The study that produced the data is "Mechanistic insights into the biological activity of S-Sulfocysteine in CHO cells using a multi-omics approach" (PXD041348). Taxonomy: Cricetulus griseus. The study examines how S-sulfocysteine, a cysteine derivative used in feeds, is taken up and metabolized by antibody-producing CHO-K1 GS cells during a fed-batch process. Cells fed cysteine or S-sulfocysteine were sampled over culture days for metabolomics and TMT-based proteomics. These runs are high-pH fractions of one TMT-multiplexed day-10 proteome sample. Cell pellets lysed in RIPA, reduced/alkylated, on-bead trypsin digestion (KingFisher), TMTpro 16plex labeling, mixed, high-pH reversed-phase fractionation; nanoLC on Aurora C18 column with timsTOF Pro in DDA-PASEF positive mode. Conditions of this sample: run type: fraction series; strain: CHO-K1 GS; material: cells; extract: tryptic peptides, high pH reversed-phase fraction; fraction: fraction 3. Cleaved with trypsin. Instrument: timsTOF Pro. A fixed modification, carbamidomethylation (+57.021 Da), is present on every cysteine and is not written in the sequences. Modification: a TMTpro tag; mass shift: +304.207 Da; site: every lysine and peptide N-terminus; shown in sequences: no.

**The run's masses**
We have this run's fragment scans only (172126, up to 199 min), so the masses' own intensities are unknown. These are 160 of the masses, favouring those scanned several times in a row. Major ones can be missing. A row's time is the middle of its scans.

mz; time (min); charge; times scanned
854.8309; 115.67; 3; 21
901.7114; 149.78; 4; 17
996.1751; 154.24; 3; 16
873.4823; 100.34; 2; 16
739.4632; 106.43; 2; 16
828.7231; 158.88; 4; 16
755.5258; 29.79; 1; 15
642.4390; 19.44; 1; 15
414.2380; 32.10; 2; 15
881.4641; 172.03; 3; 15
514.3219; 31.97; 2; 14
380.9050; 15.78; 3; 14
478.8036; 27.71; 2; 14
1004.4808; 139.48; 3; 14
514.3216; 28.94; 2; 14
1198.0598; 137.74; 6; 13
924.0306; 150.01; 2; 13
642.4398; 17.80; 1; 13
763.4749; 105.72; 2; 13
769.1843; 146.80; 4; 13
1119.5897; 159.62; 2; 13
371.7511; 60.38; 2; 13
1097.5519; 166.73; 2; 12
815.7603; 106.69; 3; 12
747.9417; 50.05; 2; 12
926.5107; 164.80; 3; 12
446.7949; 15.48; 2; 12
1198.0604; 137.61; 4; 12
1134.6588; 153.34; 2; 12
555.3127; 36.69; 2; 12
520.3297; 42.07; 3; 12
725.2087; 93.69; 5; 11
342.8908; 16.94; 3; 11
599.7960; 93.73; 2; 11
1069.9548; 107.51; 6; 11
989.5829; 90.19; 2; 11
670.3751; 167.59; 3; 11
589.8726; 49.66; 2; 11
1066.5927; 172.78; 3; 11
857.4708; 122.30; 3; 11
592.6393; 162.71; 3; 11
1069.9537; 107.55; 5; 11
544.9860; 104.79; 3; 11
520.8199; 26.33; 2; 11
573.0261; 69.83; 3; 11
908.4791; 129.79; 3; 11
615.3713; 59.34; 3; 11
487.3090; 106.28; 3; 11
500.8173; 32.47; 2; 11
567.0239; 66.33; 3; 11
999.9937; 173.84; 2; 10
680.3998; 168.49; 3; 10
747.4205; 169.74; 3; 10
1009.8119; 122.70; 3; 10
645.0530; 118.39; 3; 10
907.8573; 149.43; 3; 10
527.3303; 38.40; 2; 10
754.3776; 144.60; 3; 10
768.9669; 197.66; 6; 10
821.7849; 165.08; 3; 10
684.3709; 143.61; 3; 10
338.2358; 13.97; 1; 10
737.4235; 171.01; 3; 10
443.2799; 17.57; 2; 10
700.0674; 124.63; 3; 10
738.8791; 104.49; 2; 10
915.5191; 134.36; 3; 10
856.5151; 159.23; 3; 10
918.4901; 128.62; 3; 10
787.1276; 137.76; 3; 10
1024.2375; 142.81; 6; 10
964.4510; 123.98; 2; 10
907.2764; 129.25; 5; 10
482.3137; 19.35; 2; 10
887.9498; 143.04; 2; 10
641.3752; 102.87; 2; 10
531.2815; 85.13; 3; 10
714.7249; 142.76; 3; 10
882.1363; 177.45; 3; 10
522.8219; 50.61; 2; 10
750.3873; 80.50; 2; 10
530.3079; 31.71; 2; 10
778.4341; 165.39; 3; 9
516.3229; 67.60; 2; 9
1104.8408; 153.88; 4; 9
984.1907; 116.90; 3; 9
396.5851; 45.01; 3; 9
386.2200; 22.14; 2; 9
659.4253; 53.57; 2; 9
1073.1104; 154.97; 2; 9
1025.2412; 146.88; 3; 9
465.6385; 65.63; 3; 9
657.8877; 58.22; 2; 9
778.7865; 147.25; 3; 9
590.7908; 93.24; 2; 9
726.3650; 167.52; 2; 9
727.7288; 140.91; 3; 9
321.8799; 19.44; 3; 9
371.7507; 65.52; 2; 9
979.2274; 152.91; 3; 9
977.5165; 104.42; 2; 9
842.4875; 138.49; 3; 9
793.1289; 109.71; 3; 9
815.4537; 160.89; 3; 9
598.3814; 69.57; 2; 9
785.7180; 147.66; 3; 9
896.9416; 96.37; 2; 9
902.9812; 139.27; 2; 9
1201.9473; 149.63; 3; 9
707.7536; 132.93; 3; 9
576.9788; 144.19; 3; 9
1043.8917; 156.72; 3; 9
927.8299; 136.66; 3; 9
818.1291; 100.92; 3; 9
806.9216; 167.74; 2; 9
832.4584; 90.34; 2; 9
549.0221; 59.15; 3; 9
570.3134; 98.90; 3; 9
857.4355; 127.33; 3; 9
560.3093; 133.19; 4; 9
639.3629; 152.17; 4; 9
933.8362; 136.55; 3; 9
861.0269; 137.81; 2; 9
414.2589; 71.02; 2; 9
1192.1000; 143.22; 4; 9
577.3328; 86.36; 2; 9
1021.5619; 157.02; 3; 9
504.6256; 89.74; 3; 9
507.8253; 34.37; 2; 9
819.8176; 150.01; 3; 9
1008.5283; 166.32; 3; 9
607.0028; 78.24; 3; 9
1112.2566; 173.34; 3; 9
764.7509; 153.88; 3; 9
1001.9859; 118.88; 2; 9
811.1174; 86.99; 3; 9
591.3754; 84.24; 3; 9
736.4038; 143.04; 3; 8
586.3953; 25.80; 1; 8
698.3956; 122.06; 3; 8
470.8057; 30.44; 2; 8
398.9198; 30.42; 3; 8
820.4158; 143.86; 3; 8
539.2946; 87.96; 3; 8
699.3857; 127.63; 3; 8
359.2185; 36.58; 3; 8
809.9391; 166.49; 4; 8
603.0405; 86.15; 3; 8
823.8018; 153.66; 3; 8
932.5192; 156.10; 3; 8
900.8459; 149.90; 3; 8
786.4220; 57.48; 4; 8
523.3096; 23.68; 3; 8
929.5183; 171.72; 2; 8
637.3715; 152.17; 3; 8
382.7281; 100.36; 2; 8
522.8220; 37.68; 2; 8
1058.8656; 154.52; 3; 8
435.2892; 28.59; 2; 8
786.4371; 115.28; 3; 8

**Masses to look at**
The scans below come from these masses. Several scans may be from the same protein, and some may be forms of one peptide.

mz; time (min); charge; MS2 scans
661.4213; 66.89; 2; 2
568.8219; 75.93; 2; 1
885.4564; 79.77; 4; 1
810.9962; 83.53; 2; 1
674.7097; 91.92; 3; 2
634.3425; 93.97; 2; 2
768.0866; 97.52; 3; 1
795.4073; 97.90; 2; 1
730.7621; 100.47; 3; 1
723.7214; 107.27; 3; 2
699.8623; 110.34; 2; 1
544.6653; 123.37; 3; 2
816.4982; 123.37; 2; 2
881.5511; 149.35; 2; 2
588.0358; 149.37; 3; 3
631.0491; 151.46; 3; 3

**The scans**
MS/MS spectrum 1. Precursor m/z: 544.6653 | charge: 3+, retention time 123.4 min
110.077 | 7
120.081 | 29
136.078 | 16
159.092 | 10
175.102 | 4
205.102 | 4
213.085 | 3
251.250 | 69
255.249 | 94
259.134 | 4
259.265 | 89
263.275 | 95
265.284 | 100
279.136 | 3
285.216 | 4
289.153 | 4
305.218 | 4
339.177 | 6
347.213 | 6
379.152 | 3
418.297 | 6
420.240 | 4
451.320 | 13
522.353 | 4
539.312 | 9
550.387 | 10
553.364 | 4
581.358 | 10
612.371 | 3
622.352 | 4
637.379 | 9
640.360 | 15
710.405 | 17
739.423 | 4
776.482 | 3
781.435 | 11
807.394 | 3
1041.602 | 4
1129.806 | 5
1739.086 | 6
Best match: SFTVTELVK
Reliability: fairly confident
Peak labels: {"120.081": "Imm-F", "640.360": "b3", "451.320": "y1", "550.387": "y2", "539.312": "b2", "739.423": "b4", "622.352": "b3-H2O", "612.371": "a3"}

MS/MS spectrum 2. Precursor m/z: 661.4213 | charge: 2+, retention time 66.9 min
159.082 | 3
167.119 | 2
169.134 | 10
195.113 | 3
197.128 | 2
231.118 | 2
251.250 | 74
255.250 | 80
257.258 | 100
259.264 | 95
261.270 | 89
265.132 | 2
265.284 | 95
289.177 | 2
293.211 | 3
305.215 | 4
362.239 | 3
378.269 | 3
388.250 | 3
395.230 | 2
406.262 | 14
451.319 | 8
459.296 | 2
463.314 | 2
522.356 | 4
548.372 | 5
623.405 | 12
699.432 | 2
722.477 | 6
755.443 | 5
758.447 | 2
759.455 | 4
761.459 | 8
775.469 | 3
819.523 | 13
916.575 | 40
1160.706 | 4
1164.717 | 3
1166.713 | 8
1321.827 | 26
Best match: TPPVTAK
Reliability: fairly confident
Peak labels: {"916.575": "y6", "1321.827": "precursor", "406.262": "b1", "819.523": "y5", "623.405": "y3", "451.319": "y1", "722.477": "y4", "305.215": "cleaved tag", "522.356": "y2", "378.269": "a1", "699.432": "b4"}

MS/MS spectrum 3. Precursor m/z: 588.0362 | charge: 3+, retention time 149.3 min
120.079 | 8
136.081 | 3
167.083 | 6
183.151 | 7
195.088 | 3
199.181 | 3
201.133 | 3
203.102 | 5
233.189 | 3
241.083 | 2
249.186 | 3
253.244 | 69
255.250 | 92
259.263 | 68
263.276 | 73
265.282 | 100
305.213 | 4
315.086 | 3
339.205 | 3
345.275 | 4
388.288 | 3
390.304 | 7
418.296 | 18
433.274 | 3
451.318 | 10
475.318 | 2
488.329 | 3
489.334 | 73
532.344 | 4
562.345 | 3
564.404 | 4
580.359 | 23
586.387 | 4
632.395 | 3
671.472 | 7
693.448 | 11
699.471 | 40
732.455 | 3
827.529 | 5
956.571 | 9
Best match: LAPLQELIEK
Reliability: confident
Peak labels: {"489.334": "b2", "699.471": "b4", "580.359": "y2", "418.296": "b1", "693.448": "y3", "451.318": "y1", "956.571": "b6", "671.472": "a4", "390.304": "a1", "827.529": "b5", "305.213": "cleaved tag", "586.387": "b3", "562.345": "y2-H2O"}

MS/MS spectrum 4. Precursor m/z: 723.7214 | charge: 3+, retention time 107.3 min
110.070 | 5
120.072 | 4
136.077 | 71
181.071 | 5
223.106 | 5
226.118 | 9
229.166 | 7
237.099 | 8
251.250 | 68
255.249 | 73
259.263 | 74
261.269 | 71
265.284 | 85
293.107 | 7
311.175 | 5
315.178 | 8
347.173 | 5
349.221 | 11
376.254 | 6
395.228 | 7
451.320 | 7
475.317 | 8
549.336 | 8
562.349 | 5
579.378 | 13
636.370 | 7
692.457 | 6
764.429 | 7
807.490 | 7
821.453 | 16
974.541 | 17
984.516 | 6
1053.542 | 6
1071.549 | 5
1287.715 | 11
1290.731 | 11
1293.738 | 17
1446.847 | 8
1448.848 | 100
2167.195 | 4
Best match: LMSQGYSYQDIQK
Reliability: confident
Peak labels: {"136.077": "Imm-Y", "821.453": "b5", "579.378": "y2", "549.336": "b2", "764.429": "b4", "807.490": "y4", "636.370": "b3", "451.320": "y1", "984.516": "b6", "692.457": "y3", "1053.542": "b7-H2O", "562.349": "y2-NH3", "1071.549": "b7"}

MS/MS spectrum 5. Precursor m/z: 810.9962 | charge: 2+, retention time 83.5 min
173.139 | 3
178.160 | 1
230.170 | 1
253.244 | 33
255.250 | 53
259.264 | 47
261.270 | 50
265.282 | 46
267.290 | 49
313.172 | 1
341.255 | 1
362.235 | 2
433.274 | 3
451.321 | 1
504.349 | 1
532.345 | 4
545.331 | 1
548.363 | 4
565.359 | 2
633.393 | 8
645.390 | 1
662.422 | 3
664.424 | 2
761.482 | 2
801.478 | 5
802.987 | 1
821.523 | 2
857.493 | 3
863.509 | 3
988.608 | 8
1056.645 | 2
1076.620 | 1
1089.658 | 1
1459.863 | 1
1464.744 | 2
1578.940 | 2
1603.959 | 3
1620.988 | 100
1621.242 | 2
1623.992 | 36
Best match: GAVTPAGVVNK
Reliability: fairly confident
Peak labels: {"1620.988": "precursor", "633.393": "b4", "988.608": "y7", "801.478": "b6", "532.345": "b3", "433.274": "b2", "664.424": "y3", "1056.645": "b9", "565.359": "y2", "362.235": "b1", "451.321": "y1", "545.331": "y8(2+)", "504.349": "a3", "1089.658": "y8"}

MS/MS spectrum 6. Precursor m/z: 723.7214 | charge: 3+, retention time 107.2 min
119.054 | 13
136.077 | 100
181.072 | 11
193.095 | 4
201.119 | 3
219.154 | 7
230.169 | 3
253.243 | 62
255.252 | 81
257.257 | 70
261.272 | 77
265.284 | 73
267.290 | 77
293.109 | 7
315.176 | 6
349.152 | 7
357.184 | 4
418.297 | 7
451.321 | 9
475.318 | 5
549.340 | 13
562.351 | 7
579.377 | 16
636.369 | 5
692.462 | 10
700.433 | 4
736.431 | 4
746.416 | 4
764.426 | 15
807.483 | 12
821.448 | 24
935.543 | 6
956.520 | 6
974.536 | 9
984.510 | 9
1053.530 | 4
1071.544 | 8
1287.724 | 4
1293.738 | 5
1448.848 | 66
Same precursor as scan 4 and at about the same time. Recurring here: scan 4's b4, b5, b6, b7, y1, y2, y3 and y4.
Best match: LMSQGYSYQDIQK
Reliability: confident
Peak labels: {"136.077": "Imm-Y", "821.448": "b5", "579.377": "y2", "764.426": "b4", "549.340": "b2", "807.483": "y4", "692.462": "y3", "451.321": "y1", "984.510": "b6", "1071.544": "b7", "562.351": "y2-NH3", "418.297": "b1", "349.152": "int QGY", "956.520": "a6", "935.543": "y5", "636.369": "b3", "736.431": "a4", "1053.530": "b7-H2O", "746.416": "b4-H2O"}

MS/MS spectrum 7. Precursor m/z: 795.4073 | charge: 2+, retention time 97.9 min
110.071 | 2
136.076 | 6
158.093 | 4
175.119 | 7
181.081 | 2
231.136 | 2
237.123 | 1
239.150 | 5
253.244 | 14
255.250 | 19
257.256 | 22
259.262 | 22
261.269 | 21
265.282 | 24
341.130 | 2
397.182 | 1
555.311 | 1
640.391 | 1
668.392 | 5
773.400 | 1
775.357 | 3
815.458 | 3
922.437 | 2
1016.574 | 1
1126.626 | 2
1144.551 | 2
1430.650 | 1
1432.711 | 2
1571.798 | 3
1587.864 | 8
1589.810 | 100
Best match: SYLFPTSAEDR
Reliability: fairly confident
Peak labels: {"1589.810": "precursor", "175.119": "y1", "136.076": "Imm-Y", "668.392": "b3", "158.093": "y1-NH3", "815.458": "b4", "775.357": "y7", "922.437": "y8", "555.311": "b2", "640.391": "a3"}

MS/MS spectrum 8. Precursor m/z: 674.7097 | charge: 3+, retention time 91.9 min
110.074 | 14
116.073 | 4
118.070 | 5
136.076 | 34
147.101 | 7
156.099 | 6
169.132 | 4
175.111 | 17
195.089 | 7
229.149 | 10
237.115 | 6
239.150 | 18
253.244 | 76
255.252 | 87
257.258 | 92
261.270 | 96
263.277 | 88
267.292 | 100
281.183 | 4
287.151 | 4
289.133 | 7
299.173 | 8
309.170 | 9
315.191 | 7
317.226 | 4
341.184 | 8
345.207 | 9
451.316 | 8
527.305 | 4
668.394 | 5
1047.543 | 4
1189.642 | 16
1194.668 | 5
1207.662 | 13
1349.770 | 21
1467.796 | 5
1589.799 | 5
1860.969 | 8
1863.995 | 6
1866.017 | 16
Best match: SYLFPTSAEDRK
Reliability: fairly confident
Peak labels: {"136.076": "Imm-Y", "1189.642": "y8-H2O", "1207.662": "y8", "451.316": "y1", "1467.796": "y10", "668.394": "b3", "527.305": "a2"}

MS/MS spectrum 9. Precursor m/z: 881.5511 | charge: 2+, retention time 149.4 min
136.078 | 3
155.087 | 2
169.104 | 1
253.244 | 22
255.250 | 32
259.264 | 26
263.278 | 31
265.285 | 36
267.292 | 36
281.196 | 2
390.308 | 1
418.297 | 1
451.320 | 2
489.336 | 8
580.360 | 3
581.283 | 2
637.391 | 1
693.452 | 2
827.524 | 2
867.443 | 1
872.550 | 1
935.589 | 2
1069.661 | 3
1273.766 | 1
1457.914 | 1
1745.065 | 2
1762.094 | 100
Same neutral mass as scan 3, in a different charge state and at about the same time. The peaks in common include that scan's b1, b2, b5, y1, y2 and y3.
Best match: LAPLQELIEK
Reliability: fairly confident
Peak labels: {"1762.094": "precursor", "489.336": "b2", "1069.661": "b7", "580.360": "y2", "935.589": "y5", "451.320": "y1", "827.524": "b5", "693.452": "y3", "1273.766": "y8", "872.550": "precursor-H2O(2+)", "418.297": "b1", "637.391": "y8(2+)", "390.308": "a1"}

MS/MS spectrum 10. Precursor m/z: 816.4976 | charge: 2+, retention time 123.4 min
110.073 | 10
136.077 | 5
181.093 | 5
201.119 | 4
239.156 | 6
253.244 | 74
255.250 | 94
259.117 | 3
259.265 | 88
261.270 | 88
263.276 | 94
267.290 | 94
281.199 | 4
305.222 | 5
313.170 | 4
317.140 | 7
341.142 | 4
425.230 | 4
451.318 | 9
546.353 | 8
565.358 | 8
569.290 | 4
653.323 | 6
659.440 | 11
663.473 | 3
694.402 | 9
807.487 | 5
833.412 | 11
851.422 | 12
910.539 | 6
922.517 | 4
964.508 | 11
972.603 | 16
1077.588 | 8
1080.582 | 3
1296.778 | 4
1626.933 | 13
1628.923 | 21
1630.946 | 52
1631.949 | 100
Best match: SFTVTELVK
Reliability: tentative
Other candidates: AVTYRREK via the M+1 peak (doubtful)
Another sequence also explains some of the peaks.
Peak labels, assuming the first: {"451.318": "y1", "807.487": "precursor-H2O(2+)", "663.473": "y3"}
Apparently also in the isolation window: TCSPTLLSQASADLENK, charge 3, m/z 815.10; its peaks: b3 653.323, y3 694.402, b5 851.422, y5 922.517, b6 964.508, b7 1077.588, y7 1080.582

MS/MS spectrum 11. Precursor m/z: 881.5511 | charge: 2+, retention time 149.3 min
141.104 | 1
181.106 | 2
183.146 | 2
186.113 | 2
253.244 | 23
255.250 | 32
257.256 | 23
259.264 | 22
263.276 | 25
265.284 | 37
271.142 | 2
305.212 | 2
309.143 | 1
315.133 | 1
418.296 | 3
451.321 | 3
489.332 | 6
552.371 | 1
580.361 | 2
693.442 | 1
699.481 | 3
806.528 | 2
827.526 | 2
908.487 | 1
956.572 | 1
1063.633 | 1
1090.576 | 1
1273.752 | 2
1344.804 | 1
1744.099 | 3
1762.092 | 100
Same precursor as scan 9 and at about the same time. The peaks in common include scan 9's b1, b2, b5, y1, y2, y3 and y8.
Best match: LAPLQELIEK
Reliability: fairly confident
Peak labels: {"1762.092": "precursor", "489.332": "b2", "418.296": "b1", "451.321": "y1", "699.481": "b4", "1273.752": "y8", "580.361": "y2", "305.212": "cleaved tag", "806.528": "y4", "827.526": "b5", "693.442": "y3", "1063.633": "y6", "956.572": "b6", "1344.804": "y9"}

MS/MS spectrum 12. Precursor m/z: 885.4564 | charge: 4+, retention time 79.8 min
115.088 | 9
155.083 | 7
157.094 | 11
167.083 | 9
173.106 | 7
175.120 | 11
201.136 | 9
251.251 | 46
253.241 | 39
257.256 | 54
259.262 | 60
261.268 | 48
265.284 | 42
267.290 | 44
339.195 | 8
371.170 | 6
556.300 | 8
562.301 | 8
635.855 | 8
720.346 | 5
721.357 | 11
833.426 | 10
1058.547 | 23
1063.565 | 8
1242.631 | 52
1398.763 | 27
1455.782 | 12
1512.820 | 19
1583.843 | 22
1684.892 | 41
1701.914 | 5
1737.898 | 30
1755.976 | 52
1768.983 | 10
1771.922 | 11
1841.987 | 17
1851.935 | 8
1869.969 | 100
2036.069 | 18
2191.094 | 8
Best match: KASSCQQGGATANPSATAPSPQLSSEIER
Reliability: fairly confident
Peak labels: {"1869.969": "b13", "1242.631": "y11", "1684.892": "b11", "1398.763": "b7", "1058.547": "y9", "1583.843": "b10", "1841.987": "a13", "1455.782": "b8", "175.120": "y1", "635.855": "b6(2+)", "720.346": "y6"}

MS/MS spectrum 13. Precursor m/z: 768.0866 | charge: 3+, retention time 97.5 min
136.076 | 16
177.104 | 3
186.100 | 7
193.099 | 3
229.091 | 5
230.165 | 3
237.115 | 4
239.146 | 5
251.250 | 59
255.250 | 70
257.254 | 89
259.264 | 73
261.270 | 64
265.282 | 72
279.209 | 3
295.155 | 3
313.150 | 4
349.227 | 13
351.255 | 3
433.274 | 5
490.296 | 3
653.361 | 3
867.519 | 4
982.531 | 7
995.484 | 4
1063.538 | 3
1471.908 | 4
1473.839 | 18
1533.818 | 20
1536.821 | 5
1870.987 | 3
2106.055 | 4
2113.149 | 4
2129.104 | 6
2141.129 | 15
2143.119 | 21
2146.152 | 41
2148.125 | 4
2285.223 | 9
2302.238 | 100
Best match: QGYNNNVLIDMEKR
Reliability: fairly confident
Peak labels: {"136.076": "Imm-Y", "982.531": "y5", "433.274": "b1", "995.484": "b6", "867.519": "y4", "653.361": "b3", "490.296": "b2"}

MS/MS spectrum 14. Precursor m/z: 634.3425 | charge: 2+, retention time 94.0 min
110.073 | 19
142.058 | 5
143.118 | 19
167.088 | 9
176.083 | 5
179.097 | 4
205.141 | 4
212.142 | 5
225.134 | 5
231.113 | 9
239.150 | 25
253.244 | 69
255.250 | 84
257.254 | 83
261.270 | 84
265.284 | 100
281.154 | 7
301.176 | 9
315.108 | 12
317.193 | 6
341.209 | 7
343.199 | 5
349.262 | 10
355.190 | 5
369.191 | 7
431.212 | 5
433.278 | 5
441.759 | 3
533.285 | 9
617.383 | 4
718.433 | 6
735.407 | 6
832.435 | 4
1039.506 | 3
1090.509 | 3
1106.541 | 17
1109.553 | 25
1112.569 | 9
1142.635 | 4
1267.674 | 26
Best match: MGIEFNPR
Reliability: doubtful
Peak labels: {"1267.674": "precursor", "533.285": "y4", "369.191": "y3-NH3", "735.407": "b4", "832.435": "y7"}

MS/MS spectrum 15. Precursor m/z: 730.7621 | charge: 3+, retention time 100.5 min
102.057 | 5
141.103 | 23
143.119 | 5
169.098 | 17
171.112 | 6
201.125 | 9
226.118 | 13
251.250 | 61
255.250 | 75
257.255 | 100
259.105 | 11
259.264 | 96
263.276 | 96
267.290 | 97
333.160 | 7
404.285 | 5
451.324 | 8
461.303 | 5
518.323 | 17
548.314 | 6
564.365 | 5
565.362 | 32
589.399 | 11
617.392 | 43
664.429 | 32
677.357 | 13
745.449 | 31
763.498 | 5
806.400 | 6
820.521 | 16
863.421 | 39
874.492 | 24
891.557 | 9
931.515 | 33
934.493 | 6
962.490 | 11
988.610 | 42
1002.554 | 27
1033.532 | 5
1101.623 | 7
Compared with scan 5, the neutral mass is about 569.29 Da heavier. Shared peaks include that scan's y1, y2, y3 and y7. Shifted by that mass: that scan's b1 to 931.515 (b7 here), b2 to 1002.554 (b8 here), b3 to 1101.623 (b9 here).
Best match: VGGVQEGAVTPAGVVNK
Reliability: confident
Peak labels: {"617.392": "b4", "988.610": "y7", "931.515": "b7", "664.429": "y3", "565.362": "y2", "745.449": "b5", "1002.554": "b8", "874.492": "b6", "518.323": "b3", "820.521": "y5", "226.118": "int PAG", "589.399": "a4", "891.557": "y6", "451.324": "y1", "1101.623": "b9", "763.498": "y4", "404.285": "b1", "461.303": "b2"}

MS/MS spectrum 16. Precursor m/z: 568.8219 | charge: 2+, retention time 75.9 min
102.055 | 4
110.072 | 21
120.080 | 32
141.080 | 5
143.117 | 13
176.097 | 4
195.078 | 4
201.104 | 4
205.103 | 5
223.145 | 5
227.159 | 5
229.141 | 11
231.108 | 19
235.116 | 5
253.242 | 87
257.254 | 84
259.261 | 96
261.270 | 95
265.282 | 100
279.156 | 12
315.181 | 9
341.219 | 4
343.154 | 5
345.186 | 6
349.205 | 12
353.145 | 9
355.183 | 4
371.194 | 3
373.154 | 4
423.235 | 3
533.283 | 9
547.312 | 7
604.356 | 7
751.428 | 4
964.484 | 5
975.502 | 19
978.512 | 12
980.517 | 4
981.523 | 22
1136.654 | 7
Best match: no reliable match

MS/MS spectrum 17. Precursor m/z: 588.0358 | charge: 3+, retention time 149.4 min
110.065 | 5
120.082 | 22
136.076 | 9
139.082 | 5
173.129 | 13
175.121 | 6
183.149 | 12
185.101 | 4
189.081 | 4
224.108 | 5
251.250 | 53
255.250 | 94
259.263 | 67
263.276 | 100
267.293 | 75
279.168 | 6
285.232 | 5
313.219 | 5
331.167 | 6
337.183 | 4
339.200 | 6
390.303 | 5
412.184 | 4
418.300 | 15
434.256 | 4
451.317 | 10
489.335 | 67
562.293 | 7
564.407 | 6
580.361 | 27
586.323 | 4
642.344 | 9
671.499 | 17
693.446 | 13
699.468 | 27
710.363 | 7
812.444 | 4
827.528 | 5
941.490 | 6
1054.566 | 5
The same precursor as scan 3 and at about the same time. Recurring here: that scan's b1, b2, b4, b5, y1, y2 and y3.
Best match: LAPLQELIEK
Reliability: confident
Peak labels: {"489.335": "b2", "580.361": "y2", "699.468": "b4", "418.300": "b1", "693.446": "y3", "451.317": "y1", "339.200": "int PLQ", "827.528": "b5", "390.303": "a1"}

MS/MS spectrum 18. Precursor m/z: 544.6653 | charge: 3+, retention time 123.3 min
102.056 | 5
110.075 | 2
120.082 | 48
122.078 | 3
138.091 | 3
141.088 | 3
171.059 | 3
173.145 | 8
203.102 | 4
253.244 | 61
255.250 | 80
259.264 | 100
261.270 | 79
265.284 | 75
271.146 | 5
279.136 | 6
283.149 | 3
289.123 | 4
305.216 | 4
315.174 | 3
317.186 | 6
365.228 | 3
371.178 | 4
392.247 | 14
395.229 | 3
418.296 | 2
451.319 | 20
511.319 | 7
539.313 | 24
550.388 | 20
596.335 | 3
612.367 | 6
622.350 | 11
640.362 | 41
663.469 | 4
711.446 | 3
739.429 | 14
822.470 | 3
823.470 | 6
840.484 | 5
The same precursor as scan 1 and at about the same time. The peaks in common include scan 1's b2, b3, b4, y1 and y2.
Best match: SFTVTELVK
Reliability: confident
Peak labels: {"120.082": "Imm-F", "640.362": "b3", "539.313": "b2", "451.319": "y1", "550.388": "y2", "392.247": "b1", "739.429": "b4", "622.350": "b3-H2O", "511.319": "a2", "612.367": "a3", "102.056": "Imm-E", "840.484": "b5", "305.216": "cleaved tag", "663.469": "y3", "822.470": "b5-H2O", "365.228": "y7(3+)"}

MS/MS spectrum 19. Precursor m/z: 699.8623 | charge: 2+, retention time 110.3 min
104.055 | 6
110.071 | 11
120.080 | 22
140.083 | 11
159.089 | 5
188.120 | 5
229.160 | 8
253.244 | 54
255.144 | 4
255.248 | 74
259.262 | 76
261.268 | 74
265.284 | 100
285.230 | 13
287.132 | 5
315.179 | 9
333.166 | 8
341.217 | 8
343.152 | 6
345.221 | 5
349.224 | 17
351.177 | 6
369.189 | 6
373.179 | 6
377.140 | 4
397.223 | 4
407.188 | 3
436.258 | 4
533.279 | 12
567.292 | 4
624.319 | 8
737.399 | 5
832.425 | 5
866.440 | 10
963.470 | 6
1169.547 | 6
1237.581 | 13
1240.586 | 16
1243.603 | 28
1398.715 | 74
Best match: MMGIEFNPR
Reliability: leaning
Peak labels: {"1398.715": "precursor", "120.080": "Imm-F", "533.279": "y4", "866.440": "b5", "624.319": "b3", "963.470": "y8", "104.055": "Imm-M", "369.189": "y3-NH3", "737.399": "b4", "832.425": "y7", "255.144": "y2-NH3", "567.292": "b2", "436.258": "b1"}

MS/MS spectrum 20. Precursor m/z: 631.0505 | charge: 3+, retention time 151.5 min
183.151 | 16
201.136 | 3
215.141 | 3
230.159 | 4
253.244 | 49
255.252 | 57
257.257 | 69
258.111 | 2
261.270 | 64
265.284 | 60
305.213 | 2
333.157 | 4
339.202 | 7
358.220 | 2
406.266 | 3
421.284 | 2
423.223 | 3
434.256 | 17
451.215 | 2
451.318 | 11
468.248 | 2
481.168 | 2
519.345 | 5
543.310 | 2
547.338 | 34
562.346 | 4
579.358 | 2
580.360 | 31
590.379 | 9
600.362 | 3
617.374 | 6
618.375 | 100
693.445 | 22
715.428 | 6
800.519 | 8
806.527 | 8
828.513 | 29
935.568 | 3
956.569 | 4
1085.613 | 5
Relative to scan 9, the neutral mass is about 129.04 Da heavier. Shared peaks include that scan's y1, y2, y3 and y5. Moved by the same mass: scan 9's b1 to 547.338 (b2 here), b2 to 618.375 (b3 here), b5 to 956.569 (b6 here).
Best match: ELAPLQELIEK
Reliability: confident
Peak labels: {"618.375": "b3", "547.338": "b2", "580.360": "y2", "828.513": "b5", "693.445": "y3", "434.256": "b1", "451.318": "y1", "590.379": "a3", "806.527": "y4", "800.519": "a5", "339.202": "int PLQ", "715.428": "b4", "519.345": "a2", "1085.613": "b7", "956.569": "b6", "562.346": "y2-H2O", "935.568": "y5", "600.362": "b3-H2O", "305.213": "cleaved tag"}

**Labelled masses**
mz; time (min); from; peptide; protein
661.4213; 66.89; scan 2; TPPVTAK; Dhcr7
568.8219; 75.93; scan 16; unknown; -
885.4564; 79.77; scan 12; KASSCQQGGATANPSATAPSPQLSSEIER; Cbl
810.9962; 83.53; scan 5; GAVTPAGVVNK; Dhcr7
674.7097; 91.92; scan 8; SYLFPTSAEDRK; Dhcr7
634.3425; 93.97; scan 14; MGIEFNPR (only a guess); Dhcr7, if the peptide is right
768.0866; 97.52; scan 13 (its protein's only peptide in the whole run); QGYNNNVLIDMEKR; Tripartite motif-containing protein 30-like isoform 1 (A0A061I712) (rests on one peptide)
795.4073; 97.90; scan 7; SYLFPTSAEDR; Dhcr7
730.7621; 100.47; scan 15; VGGVQEGAVTPAGVVNK; Dhcr7
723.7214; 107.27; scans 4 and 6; LMSQGYSYQDIQK; Cbl
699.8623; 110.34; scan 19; MMGIEFNPR (uncertain); Dhcr7, if the peptide is right
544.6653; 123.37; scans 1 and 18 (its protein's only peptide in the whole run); SFTVTELVK; Lactb2 (rests on one peptide)
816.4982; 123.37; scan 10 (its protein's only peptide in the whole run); SFTVTELVK (only a guess); Lactb2, if the peptide is right (rests on one peptide)
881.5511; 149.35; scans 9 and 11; LAPLQELIEK; Mps one binder kinase activator-like 1B-like protein (A0A061HWR2)
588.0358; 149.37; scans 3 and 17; LAPLQELIEK; Mps one binder kinase activator-like 1B-like protein (A0A061HWR2)
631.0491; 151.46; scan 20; ELAPLQELIEK; Mps one binder kinase activator-like 1B-like protein (A0A061HWR2)

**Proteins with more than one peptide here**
- Scans 2, 5, 7, 8 and 15: 5 peptides of 7-dehydrocholesterol reductase (Dhcr7, A0A9J7JLT9). These scans cover residues 117-123, 154-170 and 227-238 of its 503 residues. Scans 14 and 19 may belong here too.
- Scans 3, 9, 11, 17 and 20: 2 peptides of Mps one binder kinase activator-like 1B-like protein (H671_8g19566, A0A061HWR2). These scans cover residues 213-223 of its 229 residues.
- Scans 4, 6 and 12: 2 peptides of E3 ubiquitin-protein ligase CBL (Cbl, A0A8C2QLG7). These scans cover residues 842-883 of its 913 residues.